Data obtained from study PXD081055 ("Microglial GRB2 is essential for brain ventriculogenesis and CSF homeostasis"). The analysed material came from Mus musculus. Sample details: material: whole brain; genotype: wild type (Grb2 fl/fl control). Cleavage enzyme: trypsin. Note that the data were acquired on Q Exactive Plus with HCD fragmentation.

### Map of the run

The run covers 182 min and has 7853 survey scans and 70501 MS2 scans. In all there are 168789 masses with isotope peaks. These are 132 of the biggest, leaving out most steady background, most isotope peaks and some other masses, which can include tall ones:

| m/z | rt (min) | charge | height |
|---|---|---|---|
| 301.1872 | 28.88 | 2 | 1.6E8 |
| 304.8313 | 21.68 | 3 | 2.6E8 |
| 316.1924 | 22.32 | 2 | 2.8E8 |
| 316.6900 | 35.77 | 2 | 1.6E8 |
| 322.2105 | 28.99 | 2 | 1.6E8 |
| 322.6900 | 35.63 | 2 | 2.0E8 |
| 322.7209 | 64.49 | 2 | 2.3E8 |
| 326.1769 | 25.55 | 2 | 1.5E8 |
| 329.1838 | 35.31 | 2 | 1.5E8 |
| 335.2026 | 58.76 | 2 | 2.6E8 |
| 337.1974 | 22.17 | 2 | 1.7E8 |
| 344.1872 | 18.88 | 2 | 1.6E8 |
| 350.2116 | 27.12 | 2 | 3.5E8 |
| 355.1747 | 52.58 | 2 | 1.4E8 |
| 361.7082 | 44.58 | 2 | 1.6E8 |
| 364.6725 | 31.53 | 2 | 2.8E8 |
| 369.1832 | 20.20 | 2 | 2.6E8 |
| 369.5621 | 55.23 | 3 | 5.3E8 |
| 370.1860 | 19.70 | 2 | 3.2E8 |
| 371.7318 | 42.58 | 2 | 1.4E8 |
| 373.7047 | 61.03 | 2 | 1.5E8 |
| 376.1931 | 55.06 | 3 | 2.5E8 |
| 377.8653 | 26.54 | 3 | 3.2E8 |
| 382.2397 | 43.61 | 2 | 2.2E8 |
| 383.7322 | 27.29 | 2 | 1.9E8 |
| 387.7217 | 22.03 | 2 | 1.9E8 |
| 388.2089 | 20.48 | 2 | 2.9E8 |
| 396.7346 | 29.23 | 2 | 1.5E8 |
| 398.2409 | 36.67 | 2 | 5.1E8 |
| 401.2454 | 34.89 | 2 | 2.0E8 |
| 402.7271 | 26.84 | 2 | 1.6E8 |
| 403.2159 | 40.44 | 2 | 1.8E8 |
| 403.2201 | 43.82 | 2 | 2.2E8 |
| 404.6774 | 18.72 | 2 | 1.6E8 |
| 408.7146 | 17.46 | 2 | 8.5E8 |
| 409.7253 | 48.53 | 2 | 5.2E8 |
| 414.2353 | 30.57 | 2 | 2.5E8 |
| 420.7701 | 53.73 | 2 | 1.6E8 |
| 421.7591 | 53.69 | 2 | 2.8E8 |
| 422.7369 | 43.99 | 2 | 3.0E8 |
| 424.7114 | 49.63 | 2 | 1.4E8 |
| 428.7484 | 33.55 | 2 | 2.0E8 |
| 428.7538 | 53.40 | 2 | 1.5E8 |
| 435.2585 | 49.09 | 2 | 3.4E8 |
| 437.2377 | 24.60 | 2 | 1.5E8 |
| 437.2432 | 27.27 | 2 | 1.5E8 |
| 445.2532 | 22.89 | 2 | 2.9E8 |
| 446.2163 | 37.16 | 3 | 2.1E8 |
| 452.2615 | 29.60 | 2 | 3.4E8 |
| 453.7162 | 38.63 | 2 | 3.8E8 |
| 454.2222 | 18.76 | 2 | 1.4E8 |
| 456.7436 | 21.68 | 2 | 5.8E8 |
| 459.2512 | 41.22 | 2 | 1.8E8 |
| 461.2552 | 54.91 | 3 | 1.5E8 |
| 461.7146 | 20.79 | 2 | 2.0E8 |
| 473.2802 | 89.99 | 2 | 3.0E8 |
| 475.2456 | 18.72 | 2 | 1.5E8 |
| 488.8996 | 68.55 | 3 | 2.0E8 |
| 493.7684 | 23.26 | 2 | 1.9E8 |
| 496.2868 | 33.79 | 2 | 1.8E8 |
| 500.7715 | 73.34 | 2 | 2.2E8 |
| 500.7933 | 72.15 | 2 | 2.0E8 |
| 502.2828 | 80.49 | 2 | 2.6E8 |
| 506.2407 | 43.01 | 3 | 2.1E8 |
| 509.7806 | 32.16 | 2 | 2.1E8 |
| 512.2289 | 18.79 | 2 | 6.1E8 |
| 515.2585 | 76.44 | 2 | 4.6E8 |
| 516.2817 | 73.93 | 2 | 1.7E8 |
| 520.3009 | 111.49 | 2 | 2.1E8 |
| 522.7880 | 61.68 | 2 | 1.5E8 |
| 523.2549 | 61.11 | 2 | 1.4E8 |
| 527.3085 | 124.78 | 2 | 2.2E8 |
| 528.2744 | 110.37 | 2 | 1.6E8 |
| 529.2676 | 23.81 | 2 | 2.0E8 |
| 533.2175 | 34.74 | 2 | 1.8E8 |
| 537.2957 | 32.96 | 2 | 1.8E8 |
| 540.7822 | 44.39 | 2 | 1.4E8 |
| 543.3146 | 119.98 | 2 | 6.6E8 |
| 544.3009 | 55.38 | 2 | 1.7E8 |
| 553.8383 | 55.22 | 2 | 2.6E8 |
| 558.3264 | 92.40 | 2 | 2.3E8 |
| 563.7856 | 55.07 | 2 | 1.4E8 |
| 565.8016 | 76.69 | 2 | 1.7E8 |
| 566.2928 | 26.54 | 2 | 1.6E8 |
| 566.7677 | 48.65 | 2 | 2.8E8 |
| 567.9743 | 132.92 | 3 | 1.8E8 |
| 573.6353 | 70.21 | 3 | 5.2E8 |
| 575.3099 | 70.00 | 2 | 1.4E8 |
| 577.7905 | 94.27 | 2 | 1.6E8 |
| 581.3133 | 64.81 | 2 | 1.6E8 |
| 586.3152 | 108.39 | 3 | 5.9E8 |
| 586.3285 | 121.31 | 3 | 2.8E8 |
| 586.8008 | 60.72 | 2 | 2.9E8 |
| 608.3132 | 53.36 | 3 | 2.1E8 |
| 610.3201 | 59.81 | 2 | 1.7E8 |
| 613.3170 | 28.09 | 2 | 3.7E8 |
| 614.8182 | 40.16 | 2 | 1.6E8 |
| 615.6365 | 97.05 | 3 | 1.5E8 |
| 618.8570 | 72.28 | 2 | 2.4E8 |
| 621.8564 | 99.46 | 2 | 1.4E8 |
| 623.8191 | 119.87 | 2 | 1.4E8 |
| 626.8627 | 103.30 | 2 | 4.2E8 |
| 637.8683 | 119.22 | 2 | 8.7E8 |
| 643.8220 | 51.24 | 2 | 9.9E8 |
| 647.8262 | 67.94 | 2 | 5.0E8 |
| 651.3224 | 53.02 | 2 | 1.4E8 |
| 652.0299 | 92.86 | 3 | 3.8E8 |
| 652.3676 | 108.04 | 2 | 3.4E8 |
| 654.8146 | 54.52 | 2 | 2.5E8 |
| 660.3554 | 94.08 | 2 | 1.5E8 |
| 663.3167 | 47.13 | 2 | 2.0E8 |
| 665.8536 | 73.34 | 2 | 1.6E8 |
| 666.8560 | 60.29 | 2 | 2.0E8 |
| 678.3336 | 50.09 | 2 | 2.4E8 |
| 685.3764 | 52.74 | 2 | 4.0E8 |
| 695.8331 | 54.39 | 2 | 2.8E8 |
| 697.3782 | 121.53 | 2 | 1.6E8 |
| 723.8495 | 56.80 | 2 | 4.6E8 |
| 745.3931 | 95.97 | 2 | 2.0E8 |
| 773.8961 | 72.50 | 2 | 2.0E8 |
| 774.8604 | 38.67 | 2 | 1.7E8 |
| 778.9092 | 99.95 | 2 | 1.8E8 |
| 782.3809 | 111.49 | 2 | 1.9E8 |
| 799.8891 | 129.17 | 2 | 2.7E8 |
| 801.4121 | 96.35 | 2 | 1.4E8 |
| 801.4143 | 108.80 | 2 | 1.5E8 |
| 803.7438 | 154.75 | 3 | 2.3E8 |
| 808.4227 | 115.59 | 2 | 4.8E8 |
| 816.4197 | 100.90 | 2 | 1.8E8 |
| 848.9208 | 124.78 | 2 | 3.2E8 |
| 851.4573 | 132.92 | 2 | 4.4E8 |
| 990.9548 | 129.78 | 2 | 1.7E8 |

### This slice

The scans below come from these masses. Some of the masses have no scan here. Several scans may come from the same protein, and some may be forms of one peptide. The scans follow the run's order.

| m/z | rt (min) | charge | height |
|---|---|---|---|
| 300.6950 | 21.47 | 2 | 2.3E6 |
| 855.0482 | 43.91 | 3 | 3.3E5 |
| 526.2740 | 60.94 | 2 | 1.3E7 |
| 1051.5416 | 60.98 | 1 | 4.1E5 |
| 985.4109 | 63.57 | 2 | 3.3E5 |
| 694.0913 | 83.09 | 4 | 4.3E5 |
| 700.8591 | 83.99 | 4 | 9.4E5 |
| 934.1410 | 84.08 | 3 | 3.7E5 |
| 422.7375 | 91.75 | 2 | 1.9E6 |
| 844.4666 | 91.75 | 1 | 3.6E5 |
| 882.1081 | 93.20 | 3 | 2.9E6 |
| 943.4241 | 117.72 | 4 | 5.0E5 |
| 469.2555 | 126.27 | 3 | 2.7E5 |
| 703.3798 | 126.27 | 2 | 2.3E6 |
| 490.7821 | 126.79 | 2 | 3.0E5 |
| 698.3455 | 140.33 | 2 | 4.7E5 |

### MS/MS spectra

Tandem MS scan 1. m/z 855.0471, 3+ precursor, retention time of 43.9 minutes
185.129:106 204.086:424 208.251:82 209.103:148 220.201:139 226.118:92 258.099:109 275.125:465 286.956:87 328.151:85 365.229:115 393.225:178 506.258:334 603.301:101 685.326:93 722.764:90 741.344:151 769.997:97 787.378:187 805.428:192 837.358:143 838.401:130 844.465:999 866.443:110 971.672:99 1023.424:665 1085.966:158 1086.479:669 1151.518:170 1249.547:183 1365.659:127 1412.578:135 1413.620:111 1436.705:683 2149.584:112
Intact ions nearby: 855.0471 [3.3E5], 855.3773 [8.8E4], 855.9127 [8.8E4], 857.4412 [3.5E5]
Peptide candidates:
1. AIAHYEQSADYYKGEESN[Deamidated]SSANK	85%
2. anything else	15%
Source protein: Beta-soluble NSF attachment protein (Napb, P28663) (or a close relative)
Fragment assignments: 185.129 is b(2); 365.229 is a(4); 393.225 is b(4); 506.258 is y(5); 685.326 is b(6); 769.997 is y(20)(3+); 837.358 is y(8); 1023.424 is y(10); 1085.966 is y(19)(2+); 1086.479 is b(10); 1151.518 is y(11); 1249.547 is b(11)

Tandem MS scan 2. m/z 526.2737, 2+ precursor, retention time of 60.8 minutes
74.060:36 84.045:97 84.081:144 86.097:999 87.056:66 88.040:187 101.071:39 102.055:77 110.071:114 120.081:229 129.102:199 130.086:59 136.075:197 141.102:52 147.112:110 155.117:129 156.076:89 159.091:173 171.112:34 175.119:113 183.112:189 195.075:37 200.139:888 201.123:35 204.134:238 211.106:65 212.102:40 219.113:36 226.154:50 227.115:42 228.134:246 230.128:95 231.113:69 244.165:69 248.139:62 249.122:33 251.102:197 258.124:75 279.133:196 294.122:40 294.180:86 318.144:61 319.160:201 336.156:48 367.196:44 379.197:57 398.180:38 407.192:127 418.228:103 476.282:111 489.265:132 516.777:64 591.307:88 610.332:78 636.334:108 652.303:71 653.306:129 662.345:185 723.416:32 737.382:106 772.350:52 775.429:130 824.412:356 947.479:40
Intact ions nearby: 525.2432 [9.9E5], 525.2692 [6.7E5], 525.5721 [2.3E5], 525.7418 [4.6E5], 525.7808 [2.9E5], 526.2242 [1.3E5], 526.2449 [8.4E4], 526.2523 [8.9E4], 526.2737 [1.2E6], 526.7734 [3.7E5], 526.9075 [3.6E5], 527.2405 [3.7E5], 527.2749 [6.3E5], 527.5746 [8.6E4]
Peptide candidates:
1. NLSTFAVDGK	99%
Source protein: Glutamine amidotransferase-like class 1 domain-containing protein 3, mitochondrial (Gatd3, Q9D172)
Fragment assignments: 74.060 is Imm-T; 84.081 is Imm-K-17; 86.097 is Imm-L/I; 87.056 is a(1); 88.040 is Imm-D; 120.081 is Imm-F; 129.102 is y(1)-18; 130.086 is y(1)-17; 147.112 is y(1); 171.112 is internal-AV; 183.112 is internal-LS-18; 200.139 is a(2); 201.123 is internal-LS; 204.134 is y(2); 211.106 is b(2)-17; 219.113 is internal-FA; 228.134 is b(2); 231.113 is internal-TF-18; 249.122 is internal-TF; 318.144 is internal-STF-18; 319.160 is y(3); 336.156 is internal-STF; 407.192 is internal-STFA; 418.228 is y(4); 489.265 is y(5); 636.334 is y(6); 737.382 is y(7); 824.412 is y(8)

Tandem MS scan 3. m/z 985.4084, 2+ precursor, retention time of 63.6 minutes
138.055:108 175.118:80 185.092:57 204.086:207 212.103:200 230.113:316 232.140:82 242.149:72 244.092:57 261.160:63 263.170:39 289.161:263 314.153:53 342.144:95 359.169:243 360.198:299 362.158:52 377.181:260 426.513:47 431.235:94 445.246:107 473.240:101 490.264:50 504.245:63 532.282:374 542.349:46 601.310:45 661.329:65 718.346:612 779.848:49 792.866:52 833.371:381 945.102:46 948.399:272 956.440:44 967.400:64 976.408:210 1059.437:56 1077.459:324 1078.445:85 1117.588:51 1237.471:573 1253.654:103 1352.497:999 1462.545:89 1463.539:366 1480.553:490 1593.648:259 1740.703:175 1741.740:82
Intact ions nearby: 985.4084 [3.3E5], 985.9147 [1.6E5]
Peptide candidates:
1. QTFLQDC[Carbamidomethyl]EDDGETAAGGR	90%
Source protein: Protein IMPACT (Impact, O55091)
Fragment assignments: 175.118 is y(1); 212.103 is b(2)-18; 230.113 is b(2); 232.140 is y(2); 242.149 is internal-LQ; 244.092 is internal-QD; 261.160 is internal-FL; 289.161 is y(3); 359.169 is b(3)-18; 360.198 is y(4); 377.181 is b(3); 431.235 is y(5); 473.240 is b(4)-17; 490.264 is b(4); 504.245 is internal-FLQD; 532.282 is y(6); 661.329 is y(7); 718.346 is y(8); 833.371 is y(9); 948.399 is y(10); 976.408 is parent-18(2+); 1059.437 is y(11)-18; 1237.471 is y(12); 1352.497 is y(13); 1462.545 is y(14)-18; 1463.539 is y(14)-17; 1480.553 is y(14); 1593.648 is y(15); 1740.703 is y(16)

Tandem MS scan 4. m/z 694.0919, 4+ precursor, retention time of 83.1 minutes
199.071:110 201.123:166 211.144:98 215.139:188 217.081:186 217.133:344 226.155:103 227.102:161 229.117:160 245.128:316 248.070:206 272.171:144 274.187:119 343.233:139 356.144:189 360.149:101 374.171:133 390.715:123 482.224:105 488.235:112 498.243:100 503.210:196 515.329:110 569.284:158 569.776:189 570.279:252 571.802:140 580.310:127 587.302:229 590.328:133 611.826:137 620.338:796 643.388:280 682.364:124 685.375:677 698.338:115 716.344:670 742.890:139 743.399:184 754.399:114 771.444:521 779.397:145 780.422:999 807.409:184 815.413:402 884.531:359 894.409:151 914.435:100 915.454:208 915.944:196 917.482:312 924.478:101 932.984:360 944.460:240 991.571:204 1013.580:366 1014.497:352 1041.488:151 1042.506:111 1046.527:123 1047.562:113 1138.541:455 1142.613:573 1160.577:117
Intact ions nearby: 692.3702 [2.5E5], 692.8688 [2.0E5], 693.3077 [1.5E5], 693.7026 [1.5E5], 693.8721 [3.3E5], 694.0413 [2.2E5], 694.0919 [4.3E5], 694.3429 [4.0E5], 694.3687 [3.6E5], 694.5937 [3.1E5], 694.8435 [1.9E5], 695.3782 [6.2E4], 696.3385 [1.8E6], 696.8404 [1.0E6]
Peptide candidates:
1. KTEEVEVESEEDPILEHPPENPVK	99%
Source protein: Protein IMPACT (Impact, O55091)
Fragment assignments: 343.233 is y(3); 390.715 is y(7)(2+); 488.235 is b(4); 570.279 is b(5)-17; 580.310 is y(10)(2+); 587.302 is b(5); 590.328 is internal-PILEH; 685.375 is y(12)(2+); 698.338 is b(6)-18; 716.344 is b(6); 742.890 is y(13)(2+); 780.422 is y(7); 807.409 is y(14)(2+); 815.413 is b(7); 915.454 is y(16)(2+); 917.482 is y(8); 944.460 is b(8); 1046.527 is y(9)

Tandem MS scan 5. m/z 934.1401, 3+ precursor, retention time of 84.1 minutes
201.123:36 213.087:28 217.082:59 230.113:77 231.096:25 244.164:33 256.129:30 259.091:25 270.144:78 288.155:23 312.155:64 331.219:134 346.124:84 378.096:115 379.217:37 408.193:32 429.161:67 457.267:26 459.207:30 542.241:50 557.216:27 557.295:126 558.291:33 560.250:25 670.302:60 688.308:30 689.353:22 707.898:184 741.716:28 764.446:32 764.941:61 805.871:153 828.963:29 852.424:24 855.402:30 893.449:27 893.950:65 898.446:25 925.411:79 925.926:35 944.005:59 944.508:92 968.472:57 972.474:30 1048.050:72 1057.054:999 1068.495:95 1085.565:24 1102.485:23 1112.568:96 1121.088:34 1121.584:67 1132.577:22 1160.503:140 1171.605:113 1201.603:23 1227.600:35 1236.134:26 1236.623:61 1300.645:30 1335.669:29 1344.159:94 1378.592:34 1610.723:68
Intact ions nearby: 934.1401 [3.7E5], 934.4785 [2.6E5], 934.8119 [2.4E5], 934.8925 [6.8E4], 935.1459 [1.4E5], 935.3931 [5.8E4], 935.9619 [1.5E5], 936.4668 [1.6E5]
Peptide candidates:
1. ISEETQPETEELPPVAHGVPITDRR	99%
Source protein: Protein IMPACT (Impact, O55091)
Fragment assignments: 201.123 is b(2); 213.087 is internal-ET-18; 217.082 is internal-SE; 230.113 is internal-TQ; 231.096 is internal-ET; 259.091 is internal-EE; 312.155 is b(3)-18; 331.219 is y(2); 346.124 is internal-SEE; 379.217 is y(6)(2+); 457.267 is y(8)(2+); 459.207 is b(4); 542.241 is b(5)-18; 560.250 is b(5); 670.302 is b(6)-18; 688.308 is b(6); 707.898 is y(13)(2+); 764.446 is y(14)(2+); 828.963 is y(15)(2+); 944.005 is y(17)(2+); 944.508 is y(17)(2+)+i; 1048.050 is y(19)-18(2+); 1057.054 is y(19)(2+); 1112.568 is y(20)-17(2+); 1121.088 is y(20)(2+); 1121.584 is y(20)(2+)+i; 1171.605 is y(21)(2+); 1227.600 is y(22)-17(2+); 1236.134 is y(22)(2+); 1300.645 is y(23)(2+); 1335.669 is y(24)-17(2+); 1344.159 is y(24)(2+)

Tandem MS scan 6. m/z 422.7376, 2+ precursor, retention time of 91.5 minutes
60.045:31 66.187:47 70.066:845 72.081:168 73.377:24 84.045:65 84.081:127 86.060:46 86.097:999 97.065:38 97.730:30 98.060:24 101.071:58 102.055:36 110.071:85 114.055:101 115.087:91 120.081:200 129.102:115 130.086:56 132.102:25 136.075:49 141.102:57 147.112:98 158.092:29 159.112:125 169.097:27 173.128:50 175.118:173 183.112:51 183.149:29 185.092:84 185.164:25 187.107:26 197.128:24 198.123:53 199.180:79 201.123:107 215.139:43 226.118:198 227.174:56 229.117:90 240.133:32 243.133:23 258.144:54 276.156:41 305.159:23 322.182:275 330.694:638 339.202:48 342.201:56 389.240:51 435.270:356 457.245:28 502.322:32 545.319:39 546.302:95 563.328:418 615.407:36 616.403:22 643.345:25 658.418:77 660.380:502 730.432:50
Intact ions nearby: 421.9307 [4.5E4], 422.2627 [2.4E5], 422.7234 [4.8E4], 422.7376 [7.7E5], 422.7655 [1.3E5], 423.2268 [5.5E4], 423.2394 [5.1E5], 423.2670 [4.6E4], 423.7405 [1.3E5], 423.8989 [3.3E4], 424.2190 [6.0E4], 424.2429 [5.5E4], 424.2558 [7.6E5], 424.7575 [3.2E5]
Peptide candidates:
1. [Acetyl]-AAPQLFR	99%
Source protein: 3-mercaptopyruvate sulfurtransferase (Mpst, Q99J99)
Fragment assignments: 70.066 is Imm-P; 84.045 is Imm-Q-17; 86.060 is a(1); 86.097 is Imm-L/I; 101.071 is Imm-Q; 114.055 is b(1); 120.081 is Imm-F; 141.102 is internal-AP-28; 158.092 is y(1)-17; 169.097 is internal-AP; 175.118 is y(1); 185.092 is b(2); 198.123 is internal-PQ-28; 226.118 is internal-PQ; 305.159 is y(2)-17; 322.182 is y(2); 330.694 is y(5)(2+); 339.202 is internal-PQL; 435.270 is y(3); 545.319 is y(4)-18; 546.302 is y(4)-17; 563.328 is y(4); 660.380 is y(5)

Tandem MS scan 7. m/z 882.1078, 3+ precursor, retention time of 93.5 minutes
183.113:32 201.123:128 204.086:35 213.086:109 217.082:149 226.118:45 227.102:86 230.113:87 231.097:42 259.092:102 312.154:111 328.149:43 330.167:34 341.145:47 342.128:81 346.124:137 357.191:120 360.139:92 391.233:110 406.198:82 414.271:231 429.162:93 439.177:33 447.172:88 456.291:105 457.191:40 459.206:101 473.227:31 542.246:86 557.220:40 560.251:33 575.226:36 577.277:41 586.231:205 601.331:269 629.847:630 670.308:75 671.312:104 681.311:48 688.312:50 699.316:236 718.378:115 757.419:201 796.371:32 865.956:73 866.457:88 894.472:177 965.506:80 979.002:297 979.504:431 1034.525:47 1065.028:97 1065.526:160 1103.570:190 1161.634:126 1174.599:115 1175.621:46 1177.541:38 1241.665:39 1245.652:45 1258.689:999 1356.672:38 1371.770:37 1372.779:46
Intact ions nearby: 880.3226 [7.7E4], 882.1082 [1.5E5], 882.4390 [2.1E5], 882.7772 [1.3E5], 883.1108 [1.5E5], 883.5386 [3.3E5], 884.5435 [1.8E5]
Relative to scan 5, the neutral mass is about 156.10 Da lighter. Recurring here: that scan's b(2), b(4), b(5) and b(6). Shifted by that mass, divided by the ion's charge: that scan's y(13)(2+) to 629.847 (y(12)(2+) here), y(17)(2+) to 865.956 (y(16)(2+) here), y(19)(2+) to 979.002 (y(18)(2+) here).
Peptide candidates:
1. ISEETQPETEELPPVAHGVPITDR	99%
Source protein: Protein IMPACT (Impact, O55091)
Fragment assignments: 183.113 is b(2)-18; 201.123 is b(2); 213.086 is internal-ET-18; 217.082 is internal-SE; 226.118 is internal-QP; 227.102 is internal-PE; 230.113 is internal-TQ; 231.097 is internal-ET; 259.092 is internal-EE; 312.154 is b(3)-18; 328.149 is internal-PET; 330.167 is b(3); 342.128 is internal-EET-18; 346.124 is internal-SEE; 360.139 is internal-EET; 447.172 is internal-SEET; 457.191 is internal-PETE; 459.206 is b(4); 473.227 is internal-TEEL; 542.246 is b(5)-18; 560.251 is b(5); 586.231 is internal-PETEE; 601.331 is y(5); 629.847 is y(12)(2+); 670.308 is b(6)-18; 688.312 is b(6); 699.316 is internal-PETEEL; 757.419 is y(7); 865.956 is y(16)(2+); 866.457 is y(16)(2+)+i; 894.472 is y(8); 965.506 is y(9); 979.002 is y(18)(2+); 979.504 is y(18)(2+)+i; 1034.525 is y(19)-17(2+); 1161.634 is y(11); 1241.665 is y(12)-17; 1258.689 is y(12); 1371.770 is y(13); 1372.779 is y(13)+i

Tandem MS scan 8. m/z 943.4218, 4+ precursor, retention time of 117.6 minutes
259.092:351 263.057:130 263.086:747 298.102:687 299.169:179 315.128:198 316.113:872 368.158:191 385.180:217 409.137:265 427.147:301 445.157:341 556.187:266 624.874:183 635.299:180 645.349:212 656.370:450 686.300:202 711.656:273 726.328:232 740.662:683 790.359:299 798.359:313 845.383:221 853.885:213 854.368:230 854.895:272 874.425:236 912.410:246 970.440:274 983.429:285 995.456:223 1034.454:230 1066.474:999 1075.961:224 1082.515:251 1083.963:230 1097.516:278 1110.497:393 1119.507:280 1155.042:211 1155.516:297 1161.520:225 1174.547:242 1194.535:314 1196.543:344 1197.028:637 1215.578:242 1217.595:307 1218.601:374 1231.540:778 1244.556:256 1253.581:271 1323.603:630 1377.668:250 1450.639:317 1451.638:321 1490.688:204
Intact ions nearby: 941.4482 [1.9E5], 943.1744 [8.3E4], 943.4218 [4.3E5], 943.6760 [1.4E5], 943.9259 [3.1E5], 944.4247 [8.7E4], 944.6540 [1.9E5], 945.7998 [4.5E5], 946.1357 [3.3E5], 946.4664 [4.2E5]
Peptide candidates: unassigned

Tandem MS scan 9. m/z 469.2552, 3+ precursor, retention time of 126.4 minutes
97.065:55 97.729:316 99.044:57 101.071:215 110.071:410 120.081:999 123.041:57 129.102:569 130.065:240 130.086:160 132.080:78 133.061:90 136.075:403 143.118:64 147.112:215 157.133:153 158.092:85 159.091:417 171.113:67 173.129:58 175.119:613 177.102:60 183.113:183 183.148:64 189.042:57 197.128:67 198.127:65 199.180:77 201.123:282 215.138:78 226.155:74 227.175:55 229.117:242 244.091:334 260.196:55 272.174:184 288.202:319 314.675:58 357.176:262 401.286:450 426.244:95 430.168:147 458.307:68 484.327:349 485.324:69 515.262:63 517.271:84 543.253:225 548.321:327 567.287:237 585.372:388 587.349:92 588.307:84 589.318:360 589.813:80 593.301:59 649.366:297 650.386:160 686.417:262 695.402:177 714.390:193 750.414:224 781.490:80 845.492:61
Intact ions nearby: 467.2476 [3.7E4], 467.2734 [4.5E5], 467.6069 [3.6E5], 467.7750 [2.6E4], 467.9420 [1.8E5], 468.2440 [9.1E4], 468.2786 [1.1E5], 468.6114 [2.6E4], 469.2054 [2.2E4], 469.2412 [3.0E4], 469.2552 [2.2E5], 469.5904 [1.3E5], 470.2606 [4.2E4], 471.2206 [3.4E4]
Peptide candidates:
1. LDQWLTTM[Oxidation]LLR	99%
Source protein: Beta-soluble NSF attachment protein (Napb, P28663) (or a close relative)
Fragment assignments: 101.071 is Imm-Q; 158.092 is y(1)-17; 159.091 is Imm-W; 175.119 is y(1); 201.123 is a(2); 229.117 is b(2); 288.202 is y(2); 357.176 is b(3); 401.286 is y(3); 430.168 is internal-DQW; 515.262 is a(4); 543.253 is b(4); 548.321 is y(4); 585.372 is y(5)-64; 589.318 is y(9)(2+); 649.366 is y(5); 686.417 is y(6)-64; 750.414 is y(6); 845.492 is y(7)-18

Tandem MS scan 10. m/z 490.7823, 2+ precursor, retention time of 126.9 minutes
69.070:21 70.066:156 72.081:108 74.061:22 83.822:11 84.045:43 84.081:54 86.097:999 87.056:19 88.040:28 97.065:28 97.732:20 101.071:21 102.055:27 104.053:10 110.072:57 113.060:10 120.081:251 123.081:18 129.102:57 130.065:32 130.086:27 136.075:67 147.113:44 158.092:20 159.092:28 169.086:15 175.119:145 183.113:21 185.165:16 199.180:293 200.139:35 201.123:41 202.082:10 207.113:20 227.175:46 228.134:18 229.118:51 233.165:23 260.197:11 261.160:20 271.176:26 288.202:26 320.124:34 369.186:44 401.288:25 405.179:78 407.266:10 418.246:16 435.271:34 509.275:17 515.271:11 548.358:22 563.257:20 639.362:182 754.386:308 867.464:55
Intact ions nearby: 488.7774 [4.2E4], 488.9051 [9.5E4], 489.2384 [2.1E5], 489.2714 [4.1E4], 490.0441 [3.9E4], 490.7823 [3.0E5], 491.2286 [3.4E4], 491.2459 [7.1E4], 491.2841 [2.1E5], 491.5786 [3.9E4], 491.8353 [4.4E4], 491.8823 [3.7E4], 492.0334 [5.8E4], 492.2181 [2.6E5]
Peptide candidates:
1. LLDGFFIR	99%
Source protein: E3 ubiquitin-protein ligase NEDD4 (Nedd4, P46935) (or a close relative)
Fragment assignments: 86.097 is Imm-L/I; 88.040 is Imm-D; 120.081 is Imm-F; 158.092 is y(1)-17; 175.119 is y(1); 199.180 is a(2); 201.123 is internal-LD-28; 227.175 is b(2); 229.118 is internal-LD; 233.165 is internal-FI-28; 261.160 is internal-FI; 271.176 is y(2)-17; 288.202 is y(2); 320.124 is internal-DGF; 369.186 is y(6)-17(2+); 418.246 is y(3)-17; 435.271 is y(3); 639.362 is y(5); 754.386 is y(6); 867.464 is y(7)

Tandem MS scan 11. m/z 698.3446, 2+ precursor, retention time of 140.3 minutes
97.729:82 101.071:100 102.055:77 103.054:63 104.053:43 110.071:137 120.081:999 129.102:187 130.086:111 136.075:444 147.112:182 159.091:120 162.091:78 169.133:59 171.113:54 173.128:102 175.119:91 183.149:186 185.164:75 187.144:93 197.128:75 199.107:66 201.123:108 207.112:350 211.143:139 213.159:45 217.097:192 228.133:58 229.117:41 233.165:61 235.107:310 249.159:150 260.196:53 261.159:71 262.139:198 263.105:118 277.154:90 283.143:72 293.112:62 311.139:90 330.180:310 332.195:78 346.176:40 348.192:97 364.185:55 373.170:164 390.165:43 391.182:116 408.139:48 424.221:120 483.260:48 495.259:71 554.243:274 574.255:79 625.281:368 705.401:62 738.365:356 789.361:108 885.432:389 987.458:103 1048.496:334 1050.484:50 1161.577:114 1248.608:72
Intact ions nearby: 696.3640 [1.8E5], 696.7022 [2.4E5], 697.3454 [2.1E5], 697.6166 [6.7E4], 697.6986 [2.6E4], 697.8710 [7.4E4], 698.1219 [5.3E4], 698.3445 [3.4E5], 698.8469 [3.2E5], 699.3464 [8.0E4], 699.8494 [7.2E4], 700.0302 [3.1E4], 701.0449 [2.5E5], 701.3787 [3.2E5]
Peptide candidates:
1. FSLYFLAYEDK	99%
Source protein: Lactoylglutathione lyase (Glo1, Q9CPU0)
Fragment assignments: 102.055 is Imm-E; 120.081 is Imm-F; 129.102 is y(1)-18; 130.086 is y(1)-17; 136.075 is Imm-Y; 147.112 is y(1); 173.128 is internal-SL-28; 201.123 is internal-SL; 207.112 is a(2); 217.097 is b(2)-18; 233.165 is internal-FL-28; 235.107 is b(2); 249.159 is internal-LY-28; 261.159 is internal-FL; 262.139 is y(2); 277.154 is internal-LY; 283.143 is internal-YF-28; 293.112 is internal-YE; 311.139 is internal-YF; 330.180 is b(3)-18; 332.195 is internal-FLA; 346.176 is internal-SLY-18; 348.192 is b(3); 364.185 is internal-SLY; 373.170 is y(3)-18; 391.182 is y(3); 408.139 is internal-YED; 424.221 is internal-LYF; 495.259 is internal-YFLA; 554.243 is y(4); 625.281 is y(5); 738.365 is y(6); 885.432 is y(7); 1048.496 is y(8); 1161.577 is y(9); 1248.608 is y(10)

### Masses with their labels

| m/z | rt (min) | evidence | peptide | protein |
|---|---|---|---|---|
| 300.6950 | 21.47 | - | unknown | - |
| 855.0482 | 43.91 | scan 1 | AIAHYEQSADYYKGEESN[Deamidated]SSANK | Napb (or a close relative) |
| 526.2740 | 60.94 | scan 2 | NLSTFAVDGK | Gatd3 |
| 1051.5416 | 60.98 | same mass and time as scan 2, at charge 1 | NLSTFAVDGK | Gatd3 |
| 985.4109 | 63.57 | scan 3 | QTFLQDC[Carbamidomethyl]EDDGETAAGGR | Impact |
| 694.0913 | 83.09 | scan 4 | KTEEVEVESEEDPILEHPPENPVK | Impact |
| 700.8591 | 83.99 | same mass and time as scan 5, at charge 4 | ISEETQPETEELPPVAHGVPITDRR | Impact |
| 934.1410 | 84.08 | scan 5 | ISEETQPETEELPPVAHGVPITDRR | Impact |
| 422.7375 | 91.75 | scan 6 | [Acetyl]-AAPQLFR | Mpst |
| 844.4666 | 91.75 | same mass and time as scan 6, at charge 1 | [Acetyl]-AAPQLFR | Mpst |
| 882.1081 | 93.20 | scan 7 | ISEETQPETEELPPVAHGVPITDR | Impact |
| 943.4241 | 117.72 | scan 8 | unknown | - |
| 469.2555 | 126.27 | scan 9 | LDQWLTTM[Oxidation]LLR | Napb (or a close relative) |
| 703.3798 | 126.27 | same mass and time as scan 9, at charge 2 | LDQWLTTM[Oxidation]LLR | Napb (or a close relative) |
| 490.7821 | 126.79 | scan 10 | LLDGFFIR | Nedd4 (or a close relative) |
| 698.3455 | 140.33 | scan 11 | FSLYFLAYEDK | Glo1 |

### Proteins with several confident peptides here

- Scans 1 and 9: 2 peptides of Beta-soluble NSF attachment protein (Napb, P28663). These scans cover residues 141-163 and 272-282 of its 298 residues. Each could also come from a close relative.
- Scans 3, 4, 5 and 7: 4 peptides of Protein IMPACT (Impact, O55091). These scans cover residues 129-152, 158-182 and 229-246 of its 318 residues.